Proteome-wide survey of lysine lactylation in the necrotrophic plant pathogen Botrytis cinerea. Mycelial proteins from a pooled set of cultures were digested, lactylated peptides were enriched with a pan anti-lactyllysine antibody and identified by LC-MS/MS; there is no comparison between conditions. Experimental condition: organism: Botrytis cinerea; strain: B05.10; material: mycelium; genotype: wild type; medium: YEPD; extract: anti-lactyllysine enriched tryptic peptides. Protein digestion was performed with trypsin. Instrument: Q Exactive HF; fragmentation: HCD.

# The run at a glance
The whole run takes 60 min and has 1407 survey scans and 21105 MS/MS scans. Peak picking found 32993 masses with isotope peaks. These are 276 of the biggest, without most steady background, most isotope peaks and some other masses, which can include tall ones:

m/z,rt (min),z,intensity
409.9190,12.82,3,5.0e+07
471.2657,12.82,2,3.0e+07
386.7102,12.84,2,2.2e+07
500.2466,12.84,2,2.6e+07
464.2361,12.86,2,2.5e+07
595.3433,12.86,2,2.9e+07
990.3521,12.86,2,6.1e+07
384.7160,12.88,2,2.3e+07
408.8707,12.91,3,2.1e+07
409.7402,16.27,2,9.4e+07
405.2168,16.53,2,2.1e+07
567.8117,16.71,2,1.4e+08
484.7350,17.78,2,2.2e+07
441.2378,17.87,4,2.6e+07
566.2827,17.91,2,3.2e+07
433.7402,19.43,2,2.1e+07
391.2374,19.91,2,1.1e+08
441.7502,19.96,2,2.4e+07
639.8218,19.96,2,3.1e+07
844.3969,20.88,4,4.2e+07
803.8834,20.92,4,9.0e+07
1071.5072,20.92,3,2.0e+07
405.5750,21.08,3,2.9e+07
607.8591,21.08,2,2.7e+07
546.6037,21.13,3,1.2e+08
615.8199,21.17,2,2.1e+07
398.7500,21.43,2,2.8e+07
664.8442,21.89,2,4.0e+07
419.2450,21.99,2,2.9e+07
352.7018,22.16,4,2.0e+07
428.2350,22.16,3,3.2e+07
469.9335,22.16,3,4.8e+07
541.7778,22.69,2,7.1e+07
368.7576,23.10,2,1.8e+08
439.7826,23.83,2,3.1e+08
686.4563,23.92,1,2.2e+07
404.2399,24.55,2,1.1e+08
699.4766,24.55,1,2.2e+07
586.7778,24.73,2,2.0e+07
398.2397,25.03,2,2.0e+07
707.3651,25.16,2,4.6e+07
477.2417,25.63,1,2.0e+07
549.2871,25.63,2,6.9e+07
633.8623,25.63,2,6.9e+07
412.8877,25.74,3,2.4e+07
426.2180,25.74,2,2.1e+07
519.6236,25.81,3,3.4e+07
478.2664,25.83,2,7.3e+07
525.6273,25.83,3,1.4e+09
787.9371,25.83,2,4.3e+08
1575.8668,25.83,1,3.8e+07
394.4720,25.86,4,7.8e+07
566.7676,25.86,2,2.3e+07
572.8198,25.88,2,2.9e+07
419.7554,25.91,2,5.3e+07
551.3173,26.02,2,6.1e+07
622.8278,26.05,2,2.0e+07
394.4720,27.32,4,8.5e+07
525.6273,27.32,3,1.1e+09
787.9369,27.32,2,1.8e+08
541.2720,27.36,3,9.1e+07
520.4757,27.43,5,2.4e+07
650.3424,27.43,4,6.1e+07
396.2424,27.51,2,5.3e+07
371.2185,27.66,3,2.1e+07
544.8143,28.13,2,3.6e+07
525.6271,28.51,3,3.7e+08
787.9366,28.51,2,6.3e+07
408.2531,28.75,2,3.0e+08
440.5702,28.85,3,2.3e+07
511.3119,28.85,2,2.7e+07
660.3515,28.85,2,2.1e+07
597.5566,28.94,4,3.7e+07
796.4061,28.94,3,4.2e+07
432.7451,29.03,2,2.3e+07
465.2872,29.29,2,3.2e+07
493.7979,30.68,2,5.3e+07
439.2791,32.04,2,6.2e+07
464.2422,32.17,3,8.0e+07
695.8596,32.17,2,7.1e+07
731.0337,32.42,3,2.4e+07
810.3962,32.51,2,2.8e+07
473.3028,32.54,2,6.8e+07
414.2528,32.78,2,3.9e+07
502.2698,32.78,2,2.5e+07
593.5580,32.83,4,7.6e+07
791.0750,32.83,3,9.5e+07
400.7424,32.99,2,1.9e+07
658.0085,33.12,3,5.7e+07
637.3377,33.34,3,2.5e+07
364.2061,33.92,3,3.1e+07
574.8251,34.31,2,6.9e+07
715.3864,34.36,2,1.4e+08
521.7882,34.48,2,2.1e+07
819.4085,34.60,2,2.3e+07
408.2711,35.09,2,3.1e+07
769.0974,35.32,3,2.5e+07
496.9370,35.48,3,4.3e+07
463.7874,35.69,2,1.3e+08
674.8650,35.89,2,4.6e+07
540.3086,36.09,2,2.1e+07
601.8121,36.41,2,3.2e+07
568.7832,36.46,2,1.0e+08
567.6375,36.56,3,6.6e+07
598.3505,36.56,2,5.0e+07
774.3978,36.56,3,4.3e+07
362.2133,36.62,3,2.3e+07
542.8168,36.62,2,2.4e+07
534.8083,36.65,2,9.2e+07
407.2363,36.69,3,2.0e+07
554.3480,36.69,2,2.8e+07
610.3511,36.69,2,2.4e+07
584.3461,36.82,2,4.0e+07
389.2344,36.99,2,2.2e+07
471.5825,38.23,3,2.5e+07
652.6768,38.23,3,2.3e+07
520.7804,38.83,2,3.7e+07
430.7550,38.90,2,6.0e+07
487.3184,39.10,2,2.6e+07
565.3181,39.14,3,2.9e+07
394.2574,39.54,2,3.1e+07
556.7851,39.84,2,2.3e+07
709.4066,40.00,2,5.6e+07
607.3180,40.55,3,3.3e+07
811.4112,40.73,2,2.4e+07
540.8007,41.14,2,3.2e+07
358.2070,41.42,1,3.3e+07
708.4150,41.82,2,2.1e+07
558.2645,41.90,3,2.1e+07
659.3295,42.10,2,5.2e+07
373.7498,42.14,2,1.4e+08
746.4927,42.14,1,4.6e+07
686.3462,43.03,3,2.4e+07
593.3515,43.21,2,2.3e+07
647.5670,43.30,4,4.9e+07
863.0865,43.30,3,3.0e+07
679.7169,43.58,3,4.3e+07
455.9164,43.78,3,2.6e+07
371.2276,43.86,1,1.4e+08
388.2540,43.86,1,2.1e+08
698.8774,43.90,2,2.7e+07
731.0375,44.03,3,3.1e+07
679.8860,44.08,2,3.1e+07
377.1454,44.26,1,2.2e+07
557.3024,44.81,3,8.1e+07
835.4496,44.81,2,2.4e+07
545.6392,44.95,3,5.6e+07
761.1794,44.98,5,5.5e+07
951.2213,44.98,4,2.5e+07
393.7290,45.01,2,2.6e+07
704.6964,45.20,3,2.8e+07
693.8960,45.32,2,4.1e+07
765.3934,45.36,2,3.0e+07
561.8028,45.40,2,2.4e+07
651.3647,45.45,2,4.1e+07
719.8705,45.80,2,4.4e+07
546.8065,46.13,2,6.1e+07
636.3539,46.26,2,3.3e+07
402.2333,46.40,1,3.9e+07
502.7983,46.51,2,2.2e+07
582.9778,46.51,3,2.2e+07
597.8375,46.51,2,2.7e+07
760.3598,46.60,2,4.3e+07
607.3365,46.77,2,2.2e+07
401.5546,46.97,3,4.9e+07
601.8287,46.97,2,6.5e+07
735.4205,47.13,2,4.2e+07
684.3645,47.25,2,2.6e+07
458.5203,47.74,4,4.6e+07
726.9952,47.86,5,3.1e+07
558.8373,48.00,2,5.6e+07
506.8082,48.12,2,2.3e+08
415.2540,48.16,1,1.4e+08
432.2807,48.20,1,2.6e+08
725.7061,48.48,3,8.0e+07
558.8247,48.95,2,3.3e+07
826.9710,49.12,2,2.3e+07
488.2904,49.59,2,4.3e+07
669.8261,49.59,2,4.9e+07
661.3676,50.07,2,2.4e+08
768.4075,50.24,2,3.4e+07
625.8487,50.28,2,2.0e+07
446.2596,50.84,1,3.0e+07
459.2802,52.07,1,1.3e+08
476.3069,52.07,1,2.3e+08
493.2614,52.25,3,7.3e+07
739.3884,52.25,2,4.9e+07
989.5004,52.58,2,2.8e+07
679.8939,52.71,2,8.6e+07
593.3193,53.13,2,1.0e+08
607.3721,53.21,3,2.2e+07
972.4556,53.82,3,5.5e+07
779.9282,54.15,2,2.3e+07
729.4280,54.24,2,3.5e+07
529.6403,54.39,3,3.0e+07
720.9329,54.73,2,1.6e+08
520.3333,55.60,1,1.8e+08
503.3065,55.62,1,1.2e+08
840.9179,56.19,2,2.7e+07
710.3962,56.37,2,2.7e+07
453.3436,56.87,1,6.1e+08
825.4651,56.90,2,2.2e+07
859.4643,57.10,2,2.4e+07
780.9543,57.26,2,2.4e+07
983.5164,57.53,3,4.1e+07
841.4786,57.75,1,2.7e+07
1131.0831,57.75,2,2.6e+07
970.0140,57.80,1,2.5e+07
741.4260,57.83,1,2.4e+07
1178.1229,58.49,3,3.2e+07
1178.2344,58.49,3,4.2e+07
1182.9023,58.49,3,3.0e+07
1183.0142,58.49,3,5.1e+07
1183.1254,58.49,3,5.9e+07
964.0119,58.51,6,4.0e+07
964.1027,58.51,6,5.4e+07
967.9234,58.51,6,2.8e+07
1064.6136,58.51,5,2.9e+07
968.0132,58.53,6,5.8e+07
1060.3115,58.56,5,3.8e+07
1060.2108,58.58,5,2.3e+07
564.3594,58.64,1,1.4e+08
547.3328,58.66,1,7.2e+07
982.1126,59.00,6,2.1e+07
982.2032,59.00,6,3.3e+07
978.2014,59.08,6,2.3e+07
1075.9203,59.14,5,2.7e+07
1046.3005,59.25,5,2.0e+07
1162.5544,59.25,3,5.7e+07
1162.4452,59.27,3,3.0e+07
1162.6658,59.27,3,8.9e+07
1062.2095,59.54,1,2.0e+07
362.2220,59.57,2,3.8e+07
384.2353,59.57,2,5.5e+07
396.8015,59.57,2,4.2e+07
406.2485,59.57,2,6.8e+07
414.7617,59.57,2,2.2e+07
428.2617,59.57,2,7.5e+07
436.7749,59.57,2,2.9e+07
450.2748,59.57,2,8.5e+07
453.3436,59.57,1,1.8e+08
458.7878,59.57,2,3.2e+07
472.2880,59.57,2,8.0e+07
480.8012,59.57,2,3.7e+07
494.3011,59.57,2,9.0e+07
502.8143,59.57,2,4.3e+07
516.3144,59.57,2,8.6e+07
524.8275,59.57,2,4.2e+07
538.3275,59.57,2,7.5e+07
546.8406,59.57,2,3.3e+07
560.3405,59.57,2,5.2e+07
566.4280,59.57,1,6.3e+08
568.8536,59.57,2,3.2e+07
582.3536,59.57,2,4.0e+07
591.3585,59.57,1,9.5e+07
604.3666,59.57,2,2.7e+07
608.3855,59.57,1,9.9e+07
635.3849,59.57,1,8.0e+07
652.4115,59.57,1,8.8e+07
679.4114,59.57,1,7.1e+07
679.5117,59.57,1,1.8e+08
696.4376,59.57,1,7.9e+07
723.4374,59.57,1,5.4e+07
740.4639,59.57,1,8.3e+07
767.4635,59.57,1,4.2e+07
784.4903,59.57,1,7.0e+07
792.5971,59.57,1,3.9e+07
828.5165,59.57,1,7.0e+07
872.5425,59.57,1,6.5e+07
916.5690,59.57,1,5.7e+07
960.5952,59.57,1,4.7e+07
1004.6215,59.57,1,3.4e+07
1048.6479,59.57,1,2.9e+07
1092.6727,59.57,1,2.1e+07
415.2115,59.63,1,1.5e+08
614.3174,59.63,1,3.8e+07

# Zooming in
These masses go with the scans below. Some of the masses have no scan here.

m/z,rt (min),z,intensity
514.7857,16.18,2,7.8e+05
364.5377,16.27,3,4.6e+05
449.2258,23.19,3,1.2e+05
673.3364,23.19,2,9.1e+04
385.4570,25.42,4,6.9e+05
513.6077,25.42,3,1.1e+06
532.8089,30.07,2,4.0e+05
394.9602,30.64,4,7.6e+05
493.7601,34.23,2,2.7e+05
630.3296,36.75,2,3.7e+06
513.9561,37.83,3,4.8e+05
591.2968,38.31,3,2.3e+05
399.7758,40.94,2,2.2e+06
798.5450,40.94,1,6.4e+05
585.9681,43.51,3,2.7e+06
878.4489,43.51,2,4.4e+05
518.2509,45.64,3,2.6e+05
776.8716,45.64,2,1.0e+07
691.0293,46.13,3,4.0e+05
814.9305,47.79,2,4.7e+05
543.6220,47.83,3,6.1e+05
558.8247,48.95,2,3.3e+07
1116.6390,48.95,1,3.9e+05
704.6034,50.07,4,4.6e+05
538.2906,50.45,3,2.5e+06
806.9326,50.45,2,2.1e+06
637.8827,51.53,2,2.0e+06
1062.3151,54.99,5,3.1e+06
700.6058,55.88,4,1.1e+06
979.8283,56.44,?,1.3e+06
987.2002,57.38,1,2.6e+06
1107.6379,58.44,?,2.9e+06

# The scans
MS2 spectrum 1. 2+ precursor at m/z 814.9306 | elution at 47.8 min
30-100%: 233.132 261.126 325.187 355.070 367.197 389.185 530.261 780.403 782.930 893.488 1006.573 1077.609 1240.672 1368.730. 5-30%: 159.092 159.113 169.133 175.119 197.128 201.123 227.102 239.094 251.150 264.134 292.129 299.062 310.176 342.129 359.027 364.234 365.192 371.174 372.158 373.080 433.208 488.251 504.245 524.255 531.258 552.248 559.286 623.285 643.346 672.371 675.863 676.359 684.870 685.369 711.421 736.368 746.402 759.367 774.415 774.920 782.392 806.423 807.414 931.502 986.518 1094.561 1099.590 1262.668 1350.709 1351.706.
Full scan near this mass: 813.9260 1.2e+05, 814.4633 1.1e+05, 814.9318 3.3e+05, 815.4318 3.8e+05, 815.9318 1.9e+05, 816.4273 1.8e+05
Proposed peptide: M(ox)LQYALLHLYGYK (0.99)
Fragment matches:
* 197.128 = b_2-CH4SO
* 233.132 = a_2
* 251.150 = int. LH
* 261.126 = b_2
* 264.134 = int. QY-CO
* 292.129 = int. QY
* 310.176 = y_2
* 325.187 = b_3-CH4SO
* 364.234 = int. LLH
* 367.197 = y_3
* 371.174 = b_3-H2O
* 372.158 = b_3-NH3
* 389.185 = b_3
* 488.251 = b_4-CH4SO
* 524.255 = a_4
* 530.261 = y_4
* 552.248 = b_4
* 559.286 = b_5-CH4SO
* 623.285 = b_5
* 643.346 = y_5
* 672.371 = b_6-CH4SO
* 676.359 = y_11-NH3^2+
* 684.870 = y_11^2+
* 685.369 = y_11^2+ isotope
* 736.368 = b_6
* 780.403 = y_6
* 782.930 = p-CH4SO^2+
* 893.488 = y_7
* 986.518 = b_8
* 1006.573 = y_8
* 1077.609 = y_9
* 1099.590 = b_9
* 1240.672 = y_10
* 1262.668 = b_10
* 1351.706 = y_11-NH3
* 1368.730 = y_11

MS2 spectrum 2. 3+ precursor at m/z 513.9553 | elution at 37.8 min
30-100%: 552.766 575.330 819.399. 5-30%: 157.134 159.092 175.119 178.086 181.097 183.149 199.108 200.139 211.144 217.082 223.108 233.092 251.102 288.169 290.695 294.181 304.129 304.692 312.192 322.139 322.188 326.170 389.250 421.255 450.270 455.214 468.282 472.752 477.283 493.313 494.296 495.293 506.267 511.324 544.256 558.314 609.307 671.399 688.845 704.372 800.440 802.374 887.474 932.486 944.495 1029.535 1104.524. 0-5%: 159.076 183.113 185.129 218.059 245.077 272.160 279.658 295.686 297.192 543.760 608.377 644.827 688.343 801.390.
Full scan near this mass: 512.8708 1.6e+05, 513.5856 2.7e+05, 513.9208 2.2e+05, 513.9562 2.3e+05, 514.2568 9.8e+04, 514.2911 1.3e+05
Proposed peptide: AKPTIPLDEWK(hib)R (0.90)
Fragment matches:
* 159.092 = imm. W
* 175.119 = y_1
* 181.097 = int. PT-H2O
* 183.113 = b_2-NH3
* 183.149 = int. IP-CO
* 199.108 = int. PT
* 200.139 = b_2
* 211.144 = int. IP
* 217.082 = int. DE-CO
* 245.077 = int. DE
* 279.658 = y_3-NH3^2+
* 288.169 = y_3^2+
* 294.181 = int. PTI-H2O
* 295.686 = b_6-H2O^2+
* 297.192 = b_3
* 304.692 = b_6^2+
* 312.192 = int. PTI
* 326.170 = int. PLD
* 389.250 = y_2
* 455.214 = int. PLDE
* 493.313 = b_5-H2O
* 494.296 = b_5-NH3
* 506.267 = y_7-H2O^2+
* 511.324 = b_5
* 575.330 = y_3
* 608.377 = b_6
* 704.372 = y_4
* 801.390 = y_5-H2O
* 802.374 = y_5-NH3
* 819.399 = y_5
* 932.486 = y_6
* 1029.535 = y_7

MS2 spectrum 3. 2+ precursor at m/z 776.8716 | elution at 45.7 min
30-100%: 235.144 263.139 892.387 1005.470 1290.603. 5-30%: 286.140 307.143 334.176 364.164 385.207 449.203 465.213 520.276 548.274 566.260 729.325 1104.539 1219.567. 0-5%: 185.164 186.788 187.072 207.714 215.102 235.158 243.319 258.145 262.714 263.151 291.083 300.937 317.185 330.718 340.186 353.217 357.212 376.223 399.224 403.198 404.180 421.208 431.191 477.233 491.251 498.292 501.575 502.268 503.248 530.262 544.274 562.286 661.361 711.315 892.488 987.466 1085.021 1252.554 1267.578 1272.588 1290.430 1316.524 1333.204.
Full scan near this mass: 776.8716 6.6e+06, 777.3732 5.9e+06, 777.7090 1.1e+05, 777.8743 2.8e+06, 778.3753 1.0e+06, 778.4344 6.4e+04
Proposed peptide: YVADVIYYTTGC(cam)K (0.99)
Fragment matches:
* 187.072 = int. AD
* 215.102 = int. DV
* 235.144 = a_2
* 263.139 = b_2
* 286.140 = int. VAD
* 307.143 = y_2
* 334.176 = b_3
* 364.164 = y_3
* 376.223 = int. VIY
* 385.207 = int. VADV
* 399.224 = int. ADVI
* 421.208 = a_4
* 431.191 = b_4-H2O
* 449.203 = b_4
* 465.213 = y_4
* 491.251 = int. DVIY
* 520.276 = a_5
* 530.262 = b_5-H2O
* 548.274 = b_5
* 566.260 = y_5
* 661.361 = b_6
* 711.315 = y_6-H2O
* 729.325 = y_6
* 892.387 = y_7
* 1005.470 = y_8
* 1104.539 = y_9
* 1219.567 = y_10
* 1272.588 = y_11-H2O
* 1290.603 = y_11

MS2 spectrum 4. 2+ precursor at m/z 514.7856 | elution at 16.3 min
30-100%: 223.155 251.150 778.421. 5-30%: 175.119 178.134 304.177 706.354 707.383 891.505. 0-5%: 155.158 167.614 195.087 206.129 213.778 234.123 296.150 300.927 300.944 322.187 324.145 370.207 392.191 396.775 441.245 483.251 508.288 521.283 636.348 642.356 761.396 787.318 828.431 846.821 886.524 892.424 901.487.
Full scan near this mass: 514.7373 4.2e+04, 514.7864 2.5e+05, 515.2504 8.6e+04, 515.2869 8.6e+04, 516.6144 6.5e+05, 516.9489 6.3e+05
Proposed peptide: HIAAQVAYR (0.98)
Fragment matches:
* 175.119 = y_1
* 223.155 = a_2
* 251.150 = b_2
* 304.177 = b_3-H2O
* 322.187 = b_3
* 370.207 = int. AAQV
* 392.191 = y_3-NH3
* 508.288 = y_4
* 521.283 = b_5
* 636.348 = y_5
* 707.383 = y_6
* 761.396 = y_7-NH3
* 778.421 = y_7
* 891.505 = y_8

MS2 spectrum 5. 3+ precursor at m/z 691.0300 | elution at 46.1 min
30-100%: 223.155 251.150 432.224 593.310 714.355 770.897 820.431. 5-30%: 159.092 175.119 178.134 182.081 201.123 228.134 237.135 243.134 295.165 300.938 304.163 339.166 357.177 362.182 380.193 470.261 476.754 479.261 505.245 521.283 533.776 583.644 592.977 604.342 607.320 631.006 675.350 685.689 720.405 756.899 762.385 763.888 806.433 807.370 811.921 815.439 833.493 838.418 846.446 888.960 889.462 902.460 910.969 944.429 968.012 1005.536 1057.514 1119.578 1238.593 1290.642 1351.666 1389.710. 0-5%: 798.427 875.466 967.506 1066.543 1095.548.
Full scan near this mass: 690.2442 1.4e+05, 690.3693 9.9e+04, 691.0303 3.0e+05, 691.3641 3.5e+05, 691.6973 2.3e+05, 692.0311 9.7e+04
Proposed peptide: HIEVQLLGDNHGNIVHLY (0.99)
Fragment matches:
* 182.081 = y_1
* 223.155 = a_2
* 228.134 = int. VQ
* 237.135 = int. VH
* 243.134 = int. IE
* 251.150 = b_2
* 295.165 = y_2
* 304.163 = b_5^2+
* 339.166 = int. EVQ-H2O
* 357.177 = int. EVQ
* 362.182 = b_3-H2O
* 380.193 = b_3
* 432.224 = y_3
* 470.261 = int. IEVQ
* 476.754 = y_8^2+
* 479.261 = b_4
* 533.776 = y_9^2+
* 607.320 = b_5
* 714.355 = b_13^2+
* 720.405 = b_6
* 762.385 = b_14-NH3^2+
* 770.897 = b_14^2+
* 811.921 = b_15-NH3^2+
* 815.439 = y_7
* 820.431 = b_15^2+
* 833.493 = b_7
* 846.446 = y_15^2+
* 888.960 = b_16^2+
* 889.462 = b_16^2+ isotope
* 902.460 = y_16-NH3^2+
* 910.969 = y_16^2+
* 967.506 = y_17^2+
* 968.012 = y_17^2+ isotope
* 1005.536 = b_9
* 1066.543 = y_9
* 1119.578 = b_10
* 1238.593 = y_11
* 1351.666 = y_12

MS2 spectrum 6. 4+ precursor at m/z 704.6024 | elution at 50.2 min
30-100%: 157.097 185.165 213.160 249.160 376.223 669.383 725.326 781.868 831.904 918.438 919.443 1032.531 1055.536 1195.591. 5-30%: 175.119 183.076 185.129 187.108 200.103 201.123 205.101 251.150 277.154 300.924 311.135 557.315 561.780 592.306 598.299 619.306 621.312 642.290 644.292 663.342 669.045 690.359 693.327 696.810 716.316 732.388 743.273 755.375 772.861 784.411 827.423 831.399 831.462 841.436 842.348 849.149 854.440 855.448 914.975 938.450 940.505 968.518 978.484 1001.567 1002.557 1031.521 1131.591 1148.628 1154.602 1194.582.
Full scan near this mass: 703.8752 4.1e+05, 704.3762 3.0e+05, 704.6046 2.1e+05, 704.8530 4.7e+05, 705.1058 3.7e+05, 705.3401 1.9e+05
Proposed peptide: IAVQTGVDGVDVVIGTSSYLM(ox)EHSHGK (0.90)
Fragment matches:
* 185.129 = b_2
* 187.108 = y_2-NH3
* 669.383 = b_7
* 693.327 = y_13-CH4SO^2+
* 696.810 = y_12^2+
* 716.316 = y_13-H2O^2+
* 725.326 = y_13^2+
* 772.861 = y_14-H2O^2+
* 781.868 = y_14^2+
* 784.411 = b_8
* 831.399 = y_15^2+
* 831.904 = y_15^2+ isotope
* 841.436 = b_9
* 938.450 = y_17^2+
* 940.505 = b_10
* 1055.536 = b_11
* 1154.602 = b_12
* 1194.582 = b_23^2+

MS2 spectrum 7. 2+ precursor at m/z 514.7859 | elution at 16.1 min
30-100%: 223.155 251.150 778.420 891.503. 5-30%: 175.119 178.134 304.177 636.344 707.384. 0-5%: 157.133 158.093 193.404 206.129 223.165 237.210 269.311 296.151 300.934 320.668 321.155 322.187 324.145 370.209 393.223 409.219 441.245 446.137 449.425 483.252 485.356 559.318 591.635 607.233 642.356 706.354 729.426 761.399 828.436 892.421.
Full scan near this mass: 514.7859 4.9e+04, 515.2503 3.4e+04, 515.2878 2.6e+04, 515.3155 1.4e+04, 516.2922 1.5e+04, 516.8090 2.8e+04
The same precursor as scan 4 and at about the same time. Recurring here: scan 4's b_2, b_3, y_1, y_5, y_6, y_7 and y_8.
Proposed peptide: HIAAQVAYR (0.98)
Fragment matches:
* 158.093 = y_1-NH3
* 175.119 = y_1
* 223.155 = a_2
* 251.150 = b_2
* 304.177 = b_3-H2O
* 321.155 = y_2-NH3
* 322.187 = b_3
* 370.209 = int. AAQV
* 393.223 = b_4
* 409.219 = y_3
* 636.344 = y_5
* 707.384 = y_6
* 761.399 = y_7-NH3
* 778.420 = y_7
* 891.503 = y_8

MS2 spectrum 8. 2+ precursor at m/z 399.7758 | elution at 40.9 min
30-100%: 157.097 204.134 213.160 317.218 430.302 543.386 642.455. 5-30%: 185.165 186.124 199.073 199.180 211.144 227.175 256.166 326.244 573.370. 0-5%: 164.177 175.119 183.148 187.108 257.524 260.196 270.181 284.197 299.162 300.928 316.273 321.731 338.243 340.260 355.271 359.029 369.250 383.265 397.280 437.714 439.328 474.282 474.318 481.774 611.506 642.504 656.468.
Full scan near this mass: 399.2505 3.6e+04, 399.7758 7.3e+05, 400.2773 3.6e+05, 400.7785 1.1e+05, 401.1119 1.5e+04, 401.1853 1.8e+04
Proposed peptide: GVVLILGK (0.95)
Fragment matches:
* 157.097 = b_2
* 185.165 = int. VL-CO
* 186.124 = y_2-H2O
* 187.108 = y_2-NH3
* 199.180 = int. LI-CO
* 204.134 = y_2
* 213.160 = int. VL
* 227.175 = int. LI
* 256.166 = b_3
* 284.197 = int. ILG
* 317.218 = y_3
* 321.731 = y_6^2+
* 326.244 = int. VLI
* 340.260 = int. LIL
* 369.250 = b_4
* 397.280 = int. LILG
* 430.302 = y_4
* 439.328 = int. VLIL
* 543.386 = y_5
* 642.455 = y_6

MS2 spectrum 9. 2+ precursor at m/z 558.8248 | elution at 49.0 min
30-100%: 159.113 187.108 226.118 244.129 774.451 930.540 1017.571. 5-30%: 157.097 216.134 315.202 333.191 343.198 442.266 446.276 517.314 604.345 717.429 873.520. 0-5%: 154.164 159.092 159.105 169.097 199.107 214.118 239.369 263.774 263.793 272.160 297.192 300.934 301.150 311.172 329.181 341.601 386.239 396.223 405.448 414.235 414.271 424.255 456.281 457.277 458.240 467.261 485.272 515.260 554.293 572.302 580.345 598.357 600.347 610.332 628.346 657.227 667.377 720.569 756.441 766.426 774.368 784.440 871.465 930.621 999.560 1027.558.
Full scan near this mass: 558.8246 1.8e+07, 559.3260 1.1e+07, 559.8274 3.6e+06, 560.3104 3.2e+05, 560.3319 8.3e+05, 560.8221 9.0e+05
Proposed peptide: VSGVGLSALWK (0.99)
Fragment matches:
* 157.097 = int. GV
* 159.092 = imm. W
* 159.113 = a_2
* 169.097 = b_2-H2O
* 187.108 = b_2
* 214.118 = int. GVG
* 216.134 = a_3
* 226.118 = b_3-H2O
* 244.129 = b_3
* 272.160 = int. LSA
* 301.150 = int. SGVG
* 315.202 = a_4
* 329.181 = int. GLSA
* 333.191 = y_2
* 343.198 = b_4
* 446.276 = y_3
* 458.240 = int. SALW
* 517.314 = y_4
* 604.345 = y_5
* 717.429 = y_6
* 756.441 = y_7-H2O
* 774.451 = y_7
* 873.520 = y_8
* 930.540 = y_9
* 999.560 = y_10-H2O
* 1017.571 = y_10

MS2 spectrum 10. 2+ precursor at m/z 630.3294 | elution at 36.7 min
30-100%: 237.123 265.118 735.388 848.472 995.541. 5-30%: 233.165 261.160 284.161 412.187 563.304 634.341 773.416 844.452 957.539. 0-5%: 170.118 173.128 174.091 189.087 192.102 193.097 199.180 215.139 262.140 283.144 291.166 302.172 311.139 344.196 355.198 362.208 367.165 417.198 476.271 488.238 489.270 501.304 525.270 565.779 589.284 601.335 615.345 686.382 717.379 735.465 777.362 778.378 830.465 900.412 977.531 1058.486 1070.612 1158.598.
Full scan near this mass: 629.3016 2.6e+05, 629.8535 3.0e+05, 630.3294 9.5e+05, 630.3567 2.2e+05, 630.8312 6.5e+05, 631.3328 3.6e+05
Proposed peptide: TYFITASK(hib)DK (0.90)
Fragment matches:
* 215.139 = int. IT
* 233.165 = int. FI-CO
* 237.123 = a_2
* 261.160 = int. FI
* 262.140 = y_2
* 265.118 = b_2
* 283.144 = int. YF-CO
* 284.161 = int. SK(hib)-H2O
* 302.172 = int. SK(hib)
* 311.139 = int. YF
* 344.196 = int. FIT-H2O
* 362.208 = int. FIT
* 412.187 = b_3
* 417.198 = int. SK(hib)D
* 476.271 = y_3
* 488.238 = int. ASK(hib)D
* 489.270 = y_8-H2O^2+
* 525.270 = b_4
* 563.304 = y_4
* 634.341 = y_5
* 717.379 = y_6-H2O
* 735.388 = y_6
* 830.465 = y_7-H2O
* 848.472 = y_7
* 977.531 = y_8-H2O
* 995.541 = y_8
* 1158.598 = y_9

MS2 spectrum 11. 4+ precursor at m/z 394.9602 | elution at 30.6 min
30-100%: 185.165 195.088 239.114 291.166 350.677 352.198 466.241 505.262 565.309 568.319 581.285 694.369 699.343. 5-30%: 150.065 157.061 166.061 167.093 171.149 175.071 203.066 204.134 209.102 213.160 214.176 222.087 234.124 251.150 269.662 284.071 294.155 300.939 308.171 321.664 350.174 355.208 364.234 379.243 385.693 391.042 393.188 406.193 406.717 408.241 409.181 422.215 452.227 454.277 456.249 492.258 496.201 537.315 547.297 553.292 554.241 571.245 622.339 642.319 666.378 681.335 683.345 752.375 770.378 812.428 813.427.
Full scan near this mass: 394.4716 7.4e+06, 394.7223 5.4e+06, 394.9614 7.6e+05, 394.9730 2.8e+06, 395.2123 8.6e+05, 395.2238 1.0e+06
Proposed peptide: LHLC(cam)GLISDGGVHAK (0.90)
Fragment matches:
* 251.150 = b_2
* 294.155 = int. GVH
* 308.171 = int. VHA
* 355.208 = y_3
* 364.234 = b_3
* 385.693 = y_8^2+
* 454.277 = y_4
* 505.262 = b_9^2+
* 553.292 = a_5
* 568.319 = y_6
* 581.285 = b_5
* 666.378 = a_6
* 683.345 = y_7
* 694.369 = b_6
* 752.375 = y_8-H2O
* 770.378 = y_8
Further peaks fit a co-eluting peptide: THINVVVIGHVDSGK (4+, m/z 394.47): y_2 204.134, b_2 239.114, y_3 291.166, b_3 352.198, y_4 406.193, b_4 466.241, b_5 565.309, y_6 642.319, y_7 699.343, y_8 812.428

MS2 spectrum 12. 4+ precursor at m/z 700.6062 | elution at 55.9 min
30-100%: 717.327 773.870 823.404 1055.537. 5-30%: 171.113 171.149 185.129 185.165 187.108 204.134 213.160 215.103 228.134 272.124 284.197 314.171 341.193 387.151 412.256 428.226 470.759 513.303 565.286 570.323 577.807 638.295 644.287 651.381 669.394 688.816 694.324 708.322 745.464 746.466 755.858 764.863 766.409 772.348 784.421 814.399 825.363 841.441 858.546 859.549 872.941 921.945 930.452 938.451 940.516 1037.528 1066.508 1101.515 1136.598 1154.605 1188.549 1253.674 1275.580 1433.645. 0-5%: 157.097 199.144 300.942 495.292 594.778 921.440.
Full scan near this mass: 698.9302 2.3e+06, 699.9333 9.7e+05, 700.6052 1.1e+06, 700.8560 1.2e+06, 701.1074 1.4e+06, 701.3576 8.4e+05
Relative to scan 6, this peptide measures about 15.98 Da lighter. Shared peaks include scan 6's b_2, b_7, b_8, b_9, b_10, b_11 and b_12. Moved by the same mass, divided by the ion's charge: scan 6's y_12^2+ to 688.816, y_13^2+ to 717.327, y_14^2+ to 773.870, y_15^2+ to 823.404, y_17^2+ to 930.452.
Proposed peptide: IAVQTGVDGVDVVIGTSSYLMEHSHGK (0.99)
Fragment matches:
* 157.097 = int. GV
* 171.113 = int. AV
* 171.149 = int. VV-CO
* 185.129 = b_2
* 185.165 = int. VI-CO
* 187.108 = y_2-NH3
* 199.144 = int. VV
* 204.134 = y_2
* 213.160 = int. VI
* 215.103 = int. VD
* 228.134 = int. VQ
* 272.124 = int. GVD
* 284.197 = b_3
* 314.171 = int. VDV
* 341.193 = y_3
* 387.151 = int. DGVD
* 412.256 = b_4
* 428.226 = y_4
* 495.292 = b_5-H2O
* 513.303 = b_5
* 565.286 = y_5
* 570.323 = b_6
* 594.778 = y_10^2+
* 638.295 = y_11^2+
* 651.381 = b_7-H2O
* 669.394 = b_7
* 688.816 = y_12^2+
* 694.324 = y_6
* 708.322 = y_13-H2O^2+
* 717.327 = y_13^2+
* 764.863 = y_14-H2O^2+
* 766.409 = b_8-H2O
* 773.870 = y_14^2+
* 784.421 = b_8
* 814.399 = y_15-H2O^2+
* 823.404 = y_15^2+
* 825.363 = y_7
* 841.441 = b_9
* 872.941 = y_16^2+
* 921.945 = y_17-NH3^2+
* 930.452 = y_17^2+
* 938.451 = y_8
* 940.516 = b_10
* 1037.528 = b_11-H2O
* 1055.537 = b_11
* 1101.515 = y_9
* 1136.598 = b_12-H2O
* 1154.605 = b_12
* 1188.549 = y_10
* 1253.674 = b_13
* 1275.580 = y_11
* 1433.645 = y_13

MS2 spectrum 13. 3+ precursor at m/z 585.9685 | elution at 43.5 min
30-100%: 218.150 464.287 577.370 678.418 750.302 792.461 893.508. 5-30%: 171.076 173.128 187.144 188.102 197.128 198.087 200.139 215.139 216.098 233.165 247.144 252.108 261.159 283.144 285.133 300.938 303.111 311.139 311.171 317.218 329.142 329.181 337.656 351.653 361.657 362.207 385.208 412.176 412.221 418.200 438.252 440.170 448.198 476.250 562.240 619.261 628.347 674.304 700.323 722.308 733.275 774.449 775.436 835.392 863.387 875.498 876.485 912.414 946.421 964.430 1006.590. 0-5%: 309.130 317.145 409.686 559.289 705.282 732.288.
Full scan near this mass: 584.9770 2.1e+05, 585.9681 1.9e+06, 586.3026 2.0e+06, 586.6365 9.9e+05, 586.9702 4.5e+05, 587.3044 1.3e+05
Proposed peptide: YFHNGMITNTLFVAK (0.99)
Fragment matches:
* 187.144 = int. IT-CO
* 188.102 = int. TN-CO
* 197.128 = int. IT-H2O
* 198.087 = int. TN-H2O
* 200.139 = y_2-H2O
* 215.139 = int. IT
* 216.098 = int. TN
* 218.150 = y_2
* 233.165 = int. LF-CO
* 247.144 = int. FV
* 252.108 = int. HN
* 261.159 = int. LF
* 283.144 = a_2
* 285.133 = int. FH
* 303.111 = int. NGM
* 309.130 = int. HNG
* 311.139 = b_2
* 311.171 = int. ITN-H2O
* 317.145 = int. TNT
* 317.218 = y_3
* 329.181 = int. ITN
* 362.207 = int. TLF
* 438.252 = y_8-H2O^2+
* 440.170 = int. HNGM
* 448.198 = b_3
* 464.287 = y_4
* 476.250 = int. NTLF
* 562.240 = b_4
* 577.370 = y_5
* 619.261 = b_5
* 678.418 = y_6
* 722.308 = a_6
* 732.288 = b_6-H2O
* 733.275 = b_6-NH3
* 750.302 = b_6
* 774.449 = y_7-H2O
* 775.436 = y_7-NH3
* 792.461 = y_7
* 835.392 = a_7
* 863.387 = b_7
* 875.498 = y_8-H2O
* 876.485 = y_8-NH3
* 893.508 = y_8
* 946.421 = b_8-H2O
* 964.430 = b_8
* 1006.590 = y_9

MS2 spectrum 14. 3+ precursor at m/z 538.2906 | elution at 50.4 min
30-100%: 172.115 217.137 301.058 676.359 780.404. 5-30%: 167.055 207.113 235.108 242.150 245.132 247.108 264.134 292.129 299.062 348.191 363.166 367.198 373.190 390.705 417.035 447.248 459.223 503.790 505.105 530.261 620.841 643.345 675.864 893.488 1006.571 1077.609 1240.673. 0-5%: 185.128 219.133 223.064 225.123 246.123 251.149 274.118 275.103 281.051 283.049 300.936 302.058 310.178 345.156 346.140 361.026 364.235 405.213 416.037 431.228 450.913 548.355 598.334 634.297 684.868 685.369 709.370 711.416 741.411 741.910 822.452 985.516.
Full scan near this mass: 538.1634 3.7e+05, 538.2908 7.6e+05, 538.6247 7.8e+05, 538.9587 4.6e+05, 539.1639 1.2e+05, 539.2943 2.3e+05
Compared with scan 1, the neutral mass is about 16.00 Da lighter. Recurring here: that scan's y_4, y_5, y_6, y_7, y_8, y_9, y_10 and y_11^2+. Moved by the same mass: scan 1's b_2 to 245.132, b_3 to 373.190.
Proposed peptide: MLQYALLHLYGYK (0.99)
Fragment matches:
* 185.128 = int. AL
* 207.113 = int. YA-CO
* 217.137 = a_2
* 235.108 = int. YA
* 242.150 = int. LQ
* 245.132 = b_2
* 251.149 = int. LH
* 264.134 = int. QY-CO
* 292.129 = int. QY
* 310.178 = y_2
* 348.191 = int. YAL
* 363.166 = int. QYA
* 364.235 = int. LLH
* 367.198 = y_3
* 373.190 = b_3
* 390.705 = y_6^2+
* 405.213 = int. LQY
* 447.248 = y_7^2+
* 503.790 = y_8^2+
* 530.261 = y_4
* 620.841 = y_10^2+
* 643.345 = y_5
* 676.359 = y_11-NH3^2+
* 684.868 = y_11^2+
* 685.369 = y_11^2+ isotope
* 741.411 = y_12^2+
* 741.910 = y_12^2+ isotope
* 780.404 = y_6
* 893.488 = y_7
* 1006.571 = y_8
* 1077.609 = y_9
* 1240.673 = y_10

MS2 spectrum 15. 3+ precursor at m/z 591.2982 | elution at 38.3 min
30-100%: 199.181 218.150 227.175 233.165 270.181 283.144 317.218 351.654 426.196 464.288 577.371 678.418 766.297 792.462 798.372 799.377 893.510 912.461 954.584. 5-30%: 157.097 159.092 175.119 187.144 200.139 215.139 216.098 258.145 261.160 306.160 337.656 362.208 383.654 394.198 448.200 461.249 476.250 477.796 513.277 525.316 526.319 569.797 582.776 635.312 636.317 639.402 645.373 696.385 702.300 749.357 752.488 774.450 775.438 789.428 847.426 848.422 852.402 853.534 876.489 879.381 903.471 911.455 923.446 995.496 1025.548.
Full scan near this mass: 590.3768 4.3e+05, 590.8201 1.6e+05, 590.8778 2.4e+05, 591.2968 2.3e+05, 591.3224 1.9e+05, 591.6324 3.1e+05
Compared with scan 13, the neutral mass is about 15.99 Da heavier. Recurring here: that scan's b_3, y_2, y_3, y_4, y_5, y_6, y_7 and y_8. Shifted by that mass: that scan's b_6 to 766.297, b_7 to 879.381.
Proposed peptide: YFHNGM(ox)ITNTLFVAK (0.99)
Fragment matches:
* 200.139 = y_2-H2O
* 218.150 = y_2
* 283.144 = a_2
* 317.218 = y_3
* 362.208 = int. TLF
* 383.654 = b_6^2+
* 448.200 = b_3
* 464.288 = y_4
* 476.250 = int. NTLF
* 577.371 = y_5
* 678.418 = y_6
* 702.300 = b_6-CH4SO
* 766.297 = b_6
* 774.450 = y_7-H2O
* 775.438 = y_7-NH3
* 792.462 = y_7
* 876.489 = y_8-NH3
* 879.381 = b_7
* 893.510 = y_8

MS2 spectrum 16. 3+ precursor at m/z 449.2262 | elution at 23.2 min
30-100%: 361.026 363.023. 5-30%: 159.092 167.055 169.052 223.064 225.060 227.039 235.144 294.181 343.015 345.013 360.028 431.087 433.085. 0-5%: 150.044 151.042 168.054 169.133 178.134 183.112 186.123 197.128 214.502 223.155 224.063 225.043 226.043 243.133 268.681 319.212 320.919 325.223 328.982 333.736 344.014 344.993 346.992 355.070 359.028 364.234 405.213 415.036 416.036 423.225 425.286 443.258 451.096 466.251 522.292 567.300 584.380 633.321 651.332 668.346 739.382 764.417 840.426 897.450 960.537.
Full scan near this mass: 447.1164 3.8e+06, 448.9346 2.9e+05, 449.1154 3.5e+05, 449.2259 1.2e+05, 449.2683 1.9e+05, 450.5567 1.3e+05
Proposed peptide: VYWGTATTGRPH (0.90)
Fragment matches:
* 159.092 = imm. W
* 235.144 = a_2
* 466.251 = y_4
* 567.300 = y_5
* 668.346 = y_6
* 739.382 = y_7
* 840.426 = y_8
* 897.450 = y_9

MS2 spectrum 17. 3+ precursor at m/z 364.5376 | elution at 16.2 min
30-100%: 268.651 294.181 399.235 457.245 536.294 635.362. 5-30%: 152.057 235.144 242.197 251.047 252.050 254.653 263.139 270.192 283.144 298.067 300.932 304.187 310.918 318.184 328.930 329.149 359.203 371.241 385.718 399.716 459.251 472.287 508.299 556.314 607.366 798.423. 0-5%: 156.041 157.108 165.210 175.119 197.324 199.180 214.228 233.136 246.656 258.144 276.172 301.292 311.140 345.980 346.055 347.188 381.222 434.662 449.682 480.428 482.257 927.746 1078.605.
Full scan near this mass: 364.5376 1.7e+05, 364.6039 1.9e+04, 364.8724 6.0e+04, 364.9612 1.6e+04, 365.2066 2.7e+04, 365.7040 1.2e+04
Proposed peptide: RLEHVYFK (0.99)
Fragment matches:
* 235.144 = int. VY-CO
* 242.197 = a_2
* 263.139 = int. VY
* 268.651 = b_4^2+
* 270.192 = b_2
* 276.172 = y_2-H2O
* 283.144 = int. YF-CO
* 294.181 = y_2
* 311.140 = int. YF
* 318.184 = b_5^2+
* 347.188 = y_5^2+
* 371.241 = a_3
* 381.222 = b_3-H2O
* 399.235 = b_3
* 399.716 = b_6^2+
* 457.245 = y_3
* 459.251 = y_7-H2O^2+
* 508.299 = a_4
* 536.294 = b_4
* 556.314 = y_4
* 607.366 = a_5
* 635.362 = b_5
* 798.423 = b_6

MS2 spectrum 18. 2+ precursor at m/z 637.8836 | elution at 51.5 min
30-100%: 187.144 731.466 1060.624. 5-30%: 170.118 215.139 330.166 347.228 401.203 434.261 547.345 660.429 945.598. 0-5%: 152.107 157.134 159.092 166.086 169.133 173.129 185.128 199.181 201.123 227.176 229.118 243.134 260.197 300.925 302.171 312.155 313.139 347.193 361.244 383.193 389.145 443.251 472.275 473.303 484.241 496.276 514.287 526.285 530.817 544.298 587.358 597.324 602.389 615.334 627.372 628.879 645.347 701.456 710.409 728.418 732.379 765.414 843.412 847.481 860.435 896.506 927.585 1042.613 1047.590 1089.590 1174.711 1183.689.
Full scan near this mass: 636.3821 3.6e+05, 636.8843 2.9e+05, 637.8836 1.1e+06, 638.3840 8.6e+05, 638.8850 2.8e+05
Proposed peptide: TIDK(hib)AILSSLK (0.90)
Fragment matches:
* 157.134 = int. AI-CO
* 173.129 = int. LS-CO
* 185.128 = int. AI
* 187.144 = a_2
* 199.181 = int. IL-CO
* 201.123 = int. LS
* 215.139 = b_2
* 227.176 = int. IL
* 229.118 = int. ID
* 260.197 = y_2
* 302.171 = a_3
* 312.155 = b_3-H2O
* 330.166 = b_3
* 347.228 = y_3
* 401.203 = int. DK(hib)A
* 434.261 = y_4
* 443.251 = int. IDK(hib)
* 473.303 = y_8^2+
* 514.287 = int. IDK(hib)A
* 526.285 = b_4-H2O
* 530.817 = y_9^2+
* 544.298 = b_4
* 547.345 = y_5
* 587.358 = y_10^2+
* 597.324 = b_5-H2O
* 615.334 = b_5
* 628.879 = p-H2O^2+
* 660.429 = y_6
* 710.409 = b_6-H2O
* 728.418 = b_6
* 731.466 = y_7
* 927.585 = y_8-H2O
* 945.598 = y_8
* 1042.613 = y_9-H2O
* 1060.624 = y_9

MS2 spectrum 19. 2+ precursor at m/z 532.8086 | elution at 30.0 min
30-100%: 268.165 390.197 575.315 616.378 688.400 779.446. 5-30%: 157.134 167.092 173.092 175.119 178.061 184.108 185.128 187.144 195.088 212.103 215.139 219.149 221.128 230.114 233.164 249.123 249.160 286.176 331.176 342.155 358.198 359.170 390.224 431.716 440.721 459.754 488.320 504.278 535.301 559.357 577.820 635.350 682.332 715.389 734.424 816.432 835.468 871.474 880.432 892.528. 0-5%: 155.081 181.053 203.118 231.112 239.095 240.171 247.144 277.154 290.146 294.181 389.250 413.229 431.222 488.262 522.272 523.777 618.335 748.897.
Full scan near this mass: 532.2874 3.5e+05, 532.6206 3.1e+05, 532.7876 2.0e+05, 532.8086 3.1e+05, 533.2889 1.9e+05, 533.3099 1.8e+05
Proposed peptide: ATIYGAVK(hib)R (0.90)
Fragment matches:
* 155.081 = b_2-H2O
* 173.092 = b_2
* 175.119 = y_1
* 268.165 = b_3-H2O
* 286.176 = b_3
* 389.250 = y_2
* 390.224 = y_6^2+
* 488.320 = y_3
* 559.357 = y_4
* 616.378 = y_5
* 779.446 = y_6
* 892.528 = y_7

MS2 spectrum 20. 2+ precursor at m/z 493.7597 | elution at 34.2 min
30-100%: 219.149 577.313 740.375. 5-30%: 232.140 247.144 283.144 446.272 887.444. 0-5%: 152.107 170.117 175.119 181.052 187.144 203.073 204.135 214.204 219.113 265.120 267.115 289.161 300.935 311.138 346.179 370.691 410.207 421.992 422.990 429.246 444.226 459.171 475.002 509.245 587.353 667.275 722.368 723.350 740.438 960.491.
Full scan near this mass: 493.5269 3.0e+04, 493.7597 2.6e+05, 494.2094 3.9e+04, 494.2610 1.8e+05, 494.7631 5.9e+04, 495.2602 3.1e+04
Proposed peptide: VFYMK(hib)GR (0.90)
Fragment matches:
* 175.119 = y_1
* 219.149 = a_2
* 232.140 = y_2
* 247.144 = b_2
* 283.144 = int. FY-CO
* 289.161 = y_4^2+
* 311.138 = int. FY
* 346.179 = int. MK(hib)
* 370.691 = y_5^2+
* 410.207 = b_3
* 429.246 = y_3-NH3
* 444.226 = y_6^2+
* 446.272 = y_3
* 509.245 = int. YMK(hib)
* 577.313 = y_4
* 723.350 = y_5-NH3
* 740.375 = y_5
* 887.444 = y_6

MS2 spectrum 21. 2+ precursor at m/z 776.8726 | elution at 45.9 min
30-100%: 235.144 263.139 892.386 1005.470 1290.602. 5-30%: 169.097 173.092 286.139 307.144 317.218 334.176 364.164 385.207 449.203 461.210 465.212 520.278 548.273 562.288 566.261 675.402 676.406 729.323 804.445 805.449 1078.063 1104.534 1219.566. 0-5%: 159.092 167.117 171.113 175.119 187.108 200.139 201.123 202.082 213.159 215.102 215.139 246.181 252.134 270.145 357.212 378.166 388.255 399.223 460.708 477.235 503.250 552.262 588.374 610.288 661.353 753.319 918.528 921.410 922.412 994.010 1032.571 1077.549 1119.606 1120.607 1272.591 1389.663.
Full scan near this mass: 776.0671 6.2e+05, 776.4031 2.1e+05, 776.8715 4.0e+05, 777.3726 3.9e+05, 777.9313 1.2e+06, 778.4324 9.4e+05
The same precursor as scan 3 and at about the same time. The peaks in common include scan 3's y_4, y_5, y_6, y_7, y_8, y_9, y_10 and y_11.
Proposed peptide: YVADVIYYTTGC(cam)K (0.99)
Fragment matches:
* 171.113 = int. VA
* 187.108 = int. DV-CO
* 213.159 = int. VI
* 215.102 = int. DV
* 235.144 = a_2
* 263.139 = b_2
* 286.139 = int. VAD
* 307.144 = y_2
* 334.176 = b_3
* 364.164 = y_3
* 385.207 = int. VADV
* 399.223 = int. ADVI
* 449.203 = b_4
* 465.212 = y_4
* 520.278 = a_5
* 548.273 = b_5
* 566.261 = y_5
* 610.288 = y_10^2+
* 661.353 = b_6
* 729.323 = y_6
* 892.386 = y_7
* 1005.470 = y_8
* 1104.534 = y_9
* 1219.566 = y_10
* 1272.591 = y_11-H2O
* 1290.602 = y_11
* 1389.663 = y_12

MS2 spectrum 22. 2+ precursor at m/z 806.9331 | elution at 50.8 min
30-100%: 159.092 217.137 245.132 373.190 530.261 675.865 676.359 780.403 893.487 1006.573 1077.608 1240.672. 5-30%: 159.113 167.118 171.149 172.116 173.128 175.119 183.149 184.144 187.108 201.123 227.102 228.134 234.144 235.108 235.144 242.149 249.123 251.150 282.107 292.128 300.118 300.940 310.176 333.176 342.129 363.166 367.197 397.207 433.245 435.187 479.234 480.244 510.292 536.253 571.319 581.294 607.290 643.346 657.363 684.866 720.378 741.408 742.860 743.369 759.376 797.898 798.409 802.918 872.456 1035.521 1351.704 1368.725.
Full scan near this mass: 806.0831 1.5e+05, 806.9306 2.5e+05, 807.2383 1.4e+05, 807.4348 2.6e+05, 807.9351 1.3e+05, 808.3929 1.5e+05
The same neutral mass as scan 14, at another charge and at about the same time. The peaks in common include that scan's y_5, y_6, y_7, y_8, y_9, y_10, y_11^2+ and y_12^2+.
Proposed peptide: MLQYALLHLYGYK (0.99)
Fragment matches:
* 217.137 = a_2
* 235.108 = int. YA
* 242.149 = int. LQ
* 245.132 = b_2
* 251.150 = int. LH
* 292.128 = int. QY
* 310.176 = y_2
* 363.166 = int. QYA
* 367.197 = y_3
* 373.190 = b_3
* 530.261 = y_4
* 536.253 = b_4
* 607.290 = b_5
* 643.346 = y_5
* 676.359 = y_11-NH3^2+
* 684.866 = y_11^2+
* 720.378 = b_6
* 741.408 = y_12^2+
* 780.403 = y_6
* 893.487 = y_7
* 1006.573 = y_8
* 1077.608 = y_9
* 1240.672 = y_10
* 1351.704 = y_11-NH3
* 1368.725 = y_11

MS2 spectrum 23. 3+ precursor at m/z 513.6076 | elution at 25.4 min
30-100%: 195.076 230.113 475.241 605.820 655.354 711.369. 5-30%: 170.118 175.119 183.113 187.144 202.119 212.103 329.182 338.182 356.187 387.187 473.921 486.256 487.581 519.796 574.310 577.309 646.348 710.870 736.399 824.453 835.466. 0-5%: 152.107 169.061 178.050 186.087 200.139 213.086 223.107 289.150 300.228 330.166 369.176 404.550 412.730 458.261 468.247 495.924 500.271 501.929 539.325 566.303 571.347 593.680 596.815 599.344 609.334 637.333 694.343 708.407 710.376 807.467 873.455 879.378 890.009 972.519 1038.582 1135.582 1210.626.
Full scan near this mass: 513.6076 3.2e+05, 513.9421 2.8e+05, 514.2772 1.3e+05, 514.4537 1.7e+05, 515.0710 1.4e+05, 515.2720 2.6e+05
Proposed peptide: TQVGDK(hib)IHVHYR (0.90)
Fragment matches:
* 175.119 = y_1
* 202.119 = a_2
* 212.103 = b_2-H2O
* 213.086 = b_2-NH3
* 230.113 = b_2
* 329.182 = b_3
* 330.166 = int. DK(hib)
* 338.182 = y_2
* 356.187 = y_5^2+
* 369.176 = b_4-NH3
* 387.187 = int. GDK(hib)
* 412.730 = y_6^2+
* 475.241 = y_3
* 486.256 = int. VGDK(hib)
* 500.271 = int. GDK(hib)I
* 519.796 = y_7^2+
* 574.310 = y_4
* 577.309 = y_8^2+
* 596.815 = y_9-H2O^2+
* 605.820 = y_9^2+
* 646.348 = y_10-H2O^2+
* 655.354 = y_10^2+
* 694.343 = y_5-NH3
* 710.376 = y_11-H2O^2+
* 710.870 = y_11-NH3^2+
* 711.369 = y_5
* 824.453 = y_6
* 1038.582 = y_7
* 1210.626 = y_9

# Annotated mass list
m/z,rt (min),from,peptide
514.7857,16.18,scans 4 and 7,HIAAQVAYR
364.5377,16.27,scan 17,RLEHVYFK
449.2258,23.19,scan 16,VYWGTATTGRPH
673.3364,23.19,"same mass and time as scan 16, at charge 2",VYWGTATTGRPH
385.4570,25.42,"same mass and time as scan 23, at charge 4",TQVGDK(hib)IHVHYR
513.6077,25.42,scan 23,TQVGDK(hib)IHVHYR
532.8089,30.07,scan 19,ATIYGAVK(hib)R
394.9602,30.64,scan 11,LHLC(cam)GLISDGGVHAK
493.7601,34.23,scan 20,VFYMK(hib)GR
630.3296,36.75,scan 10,TYFITASK(hib)DK
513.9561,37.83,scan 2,AKPTIPLDEWK(hib)R
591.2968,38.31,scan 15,YFHNGM(ox)ITNTLFVAK
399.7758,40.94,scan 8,GVVLILGK
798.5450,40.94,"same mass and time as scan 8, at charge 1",GVVLILGK
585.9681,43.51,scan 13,YFHNGMITNTLFVAK
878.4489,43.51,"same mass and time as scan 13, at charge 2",YFHNGMITNTLFVAK
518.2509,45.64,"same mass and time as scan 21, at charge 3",YVADVIYYTTGC(cam)K
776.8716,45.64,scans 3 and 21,YVADVIYYTTGC(cam)K
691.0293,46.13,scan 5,HIEVQLLGDNHGNIVHLY
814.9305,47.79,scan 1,M(ox)LQYALLHLYGYK
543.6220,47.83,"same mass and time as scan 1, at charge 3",M(ox)LQYALLHLYGYK
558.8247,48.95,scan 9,VSGVGLSALWK
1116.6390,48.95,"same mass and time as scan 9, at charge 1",VSGVGLSALWK
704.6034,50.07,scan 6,IAVQTGVDGVDVVIGTSSYLM(ox)EHSHGK
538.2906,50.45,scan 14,MLQYALLHLYGYK
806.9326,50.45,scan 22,MLQYALLHLYGYK
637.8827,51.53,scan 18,TIDK(hib)AILSSLK
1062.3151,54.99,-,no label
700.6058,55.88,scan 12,IAVQTGVDGVDVVIGTSSYLMEHSHGK
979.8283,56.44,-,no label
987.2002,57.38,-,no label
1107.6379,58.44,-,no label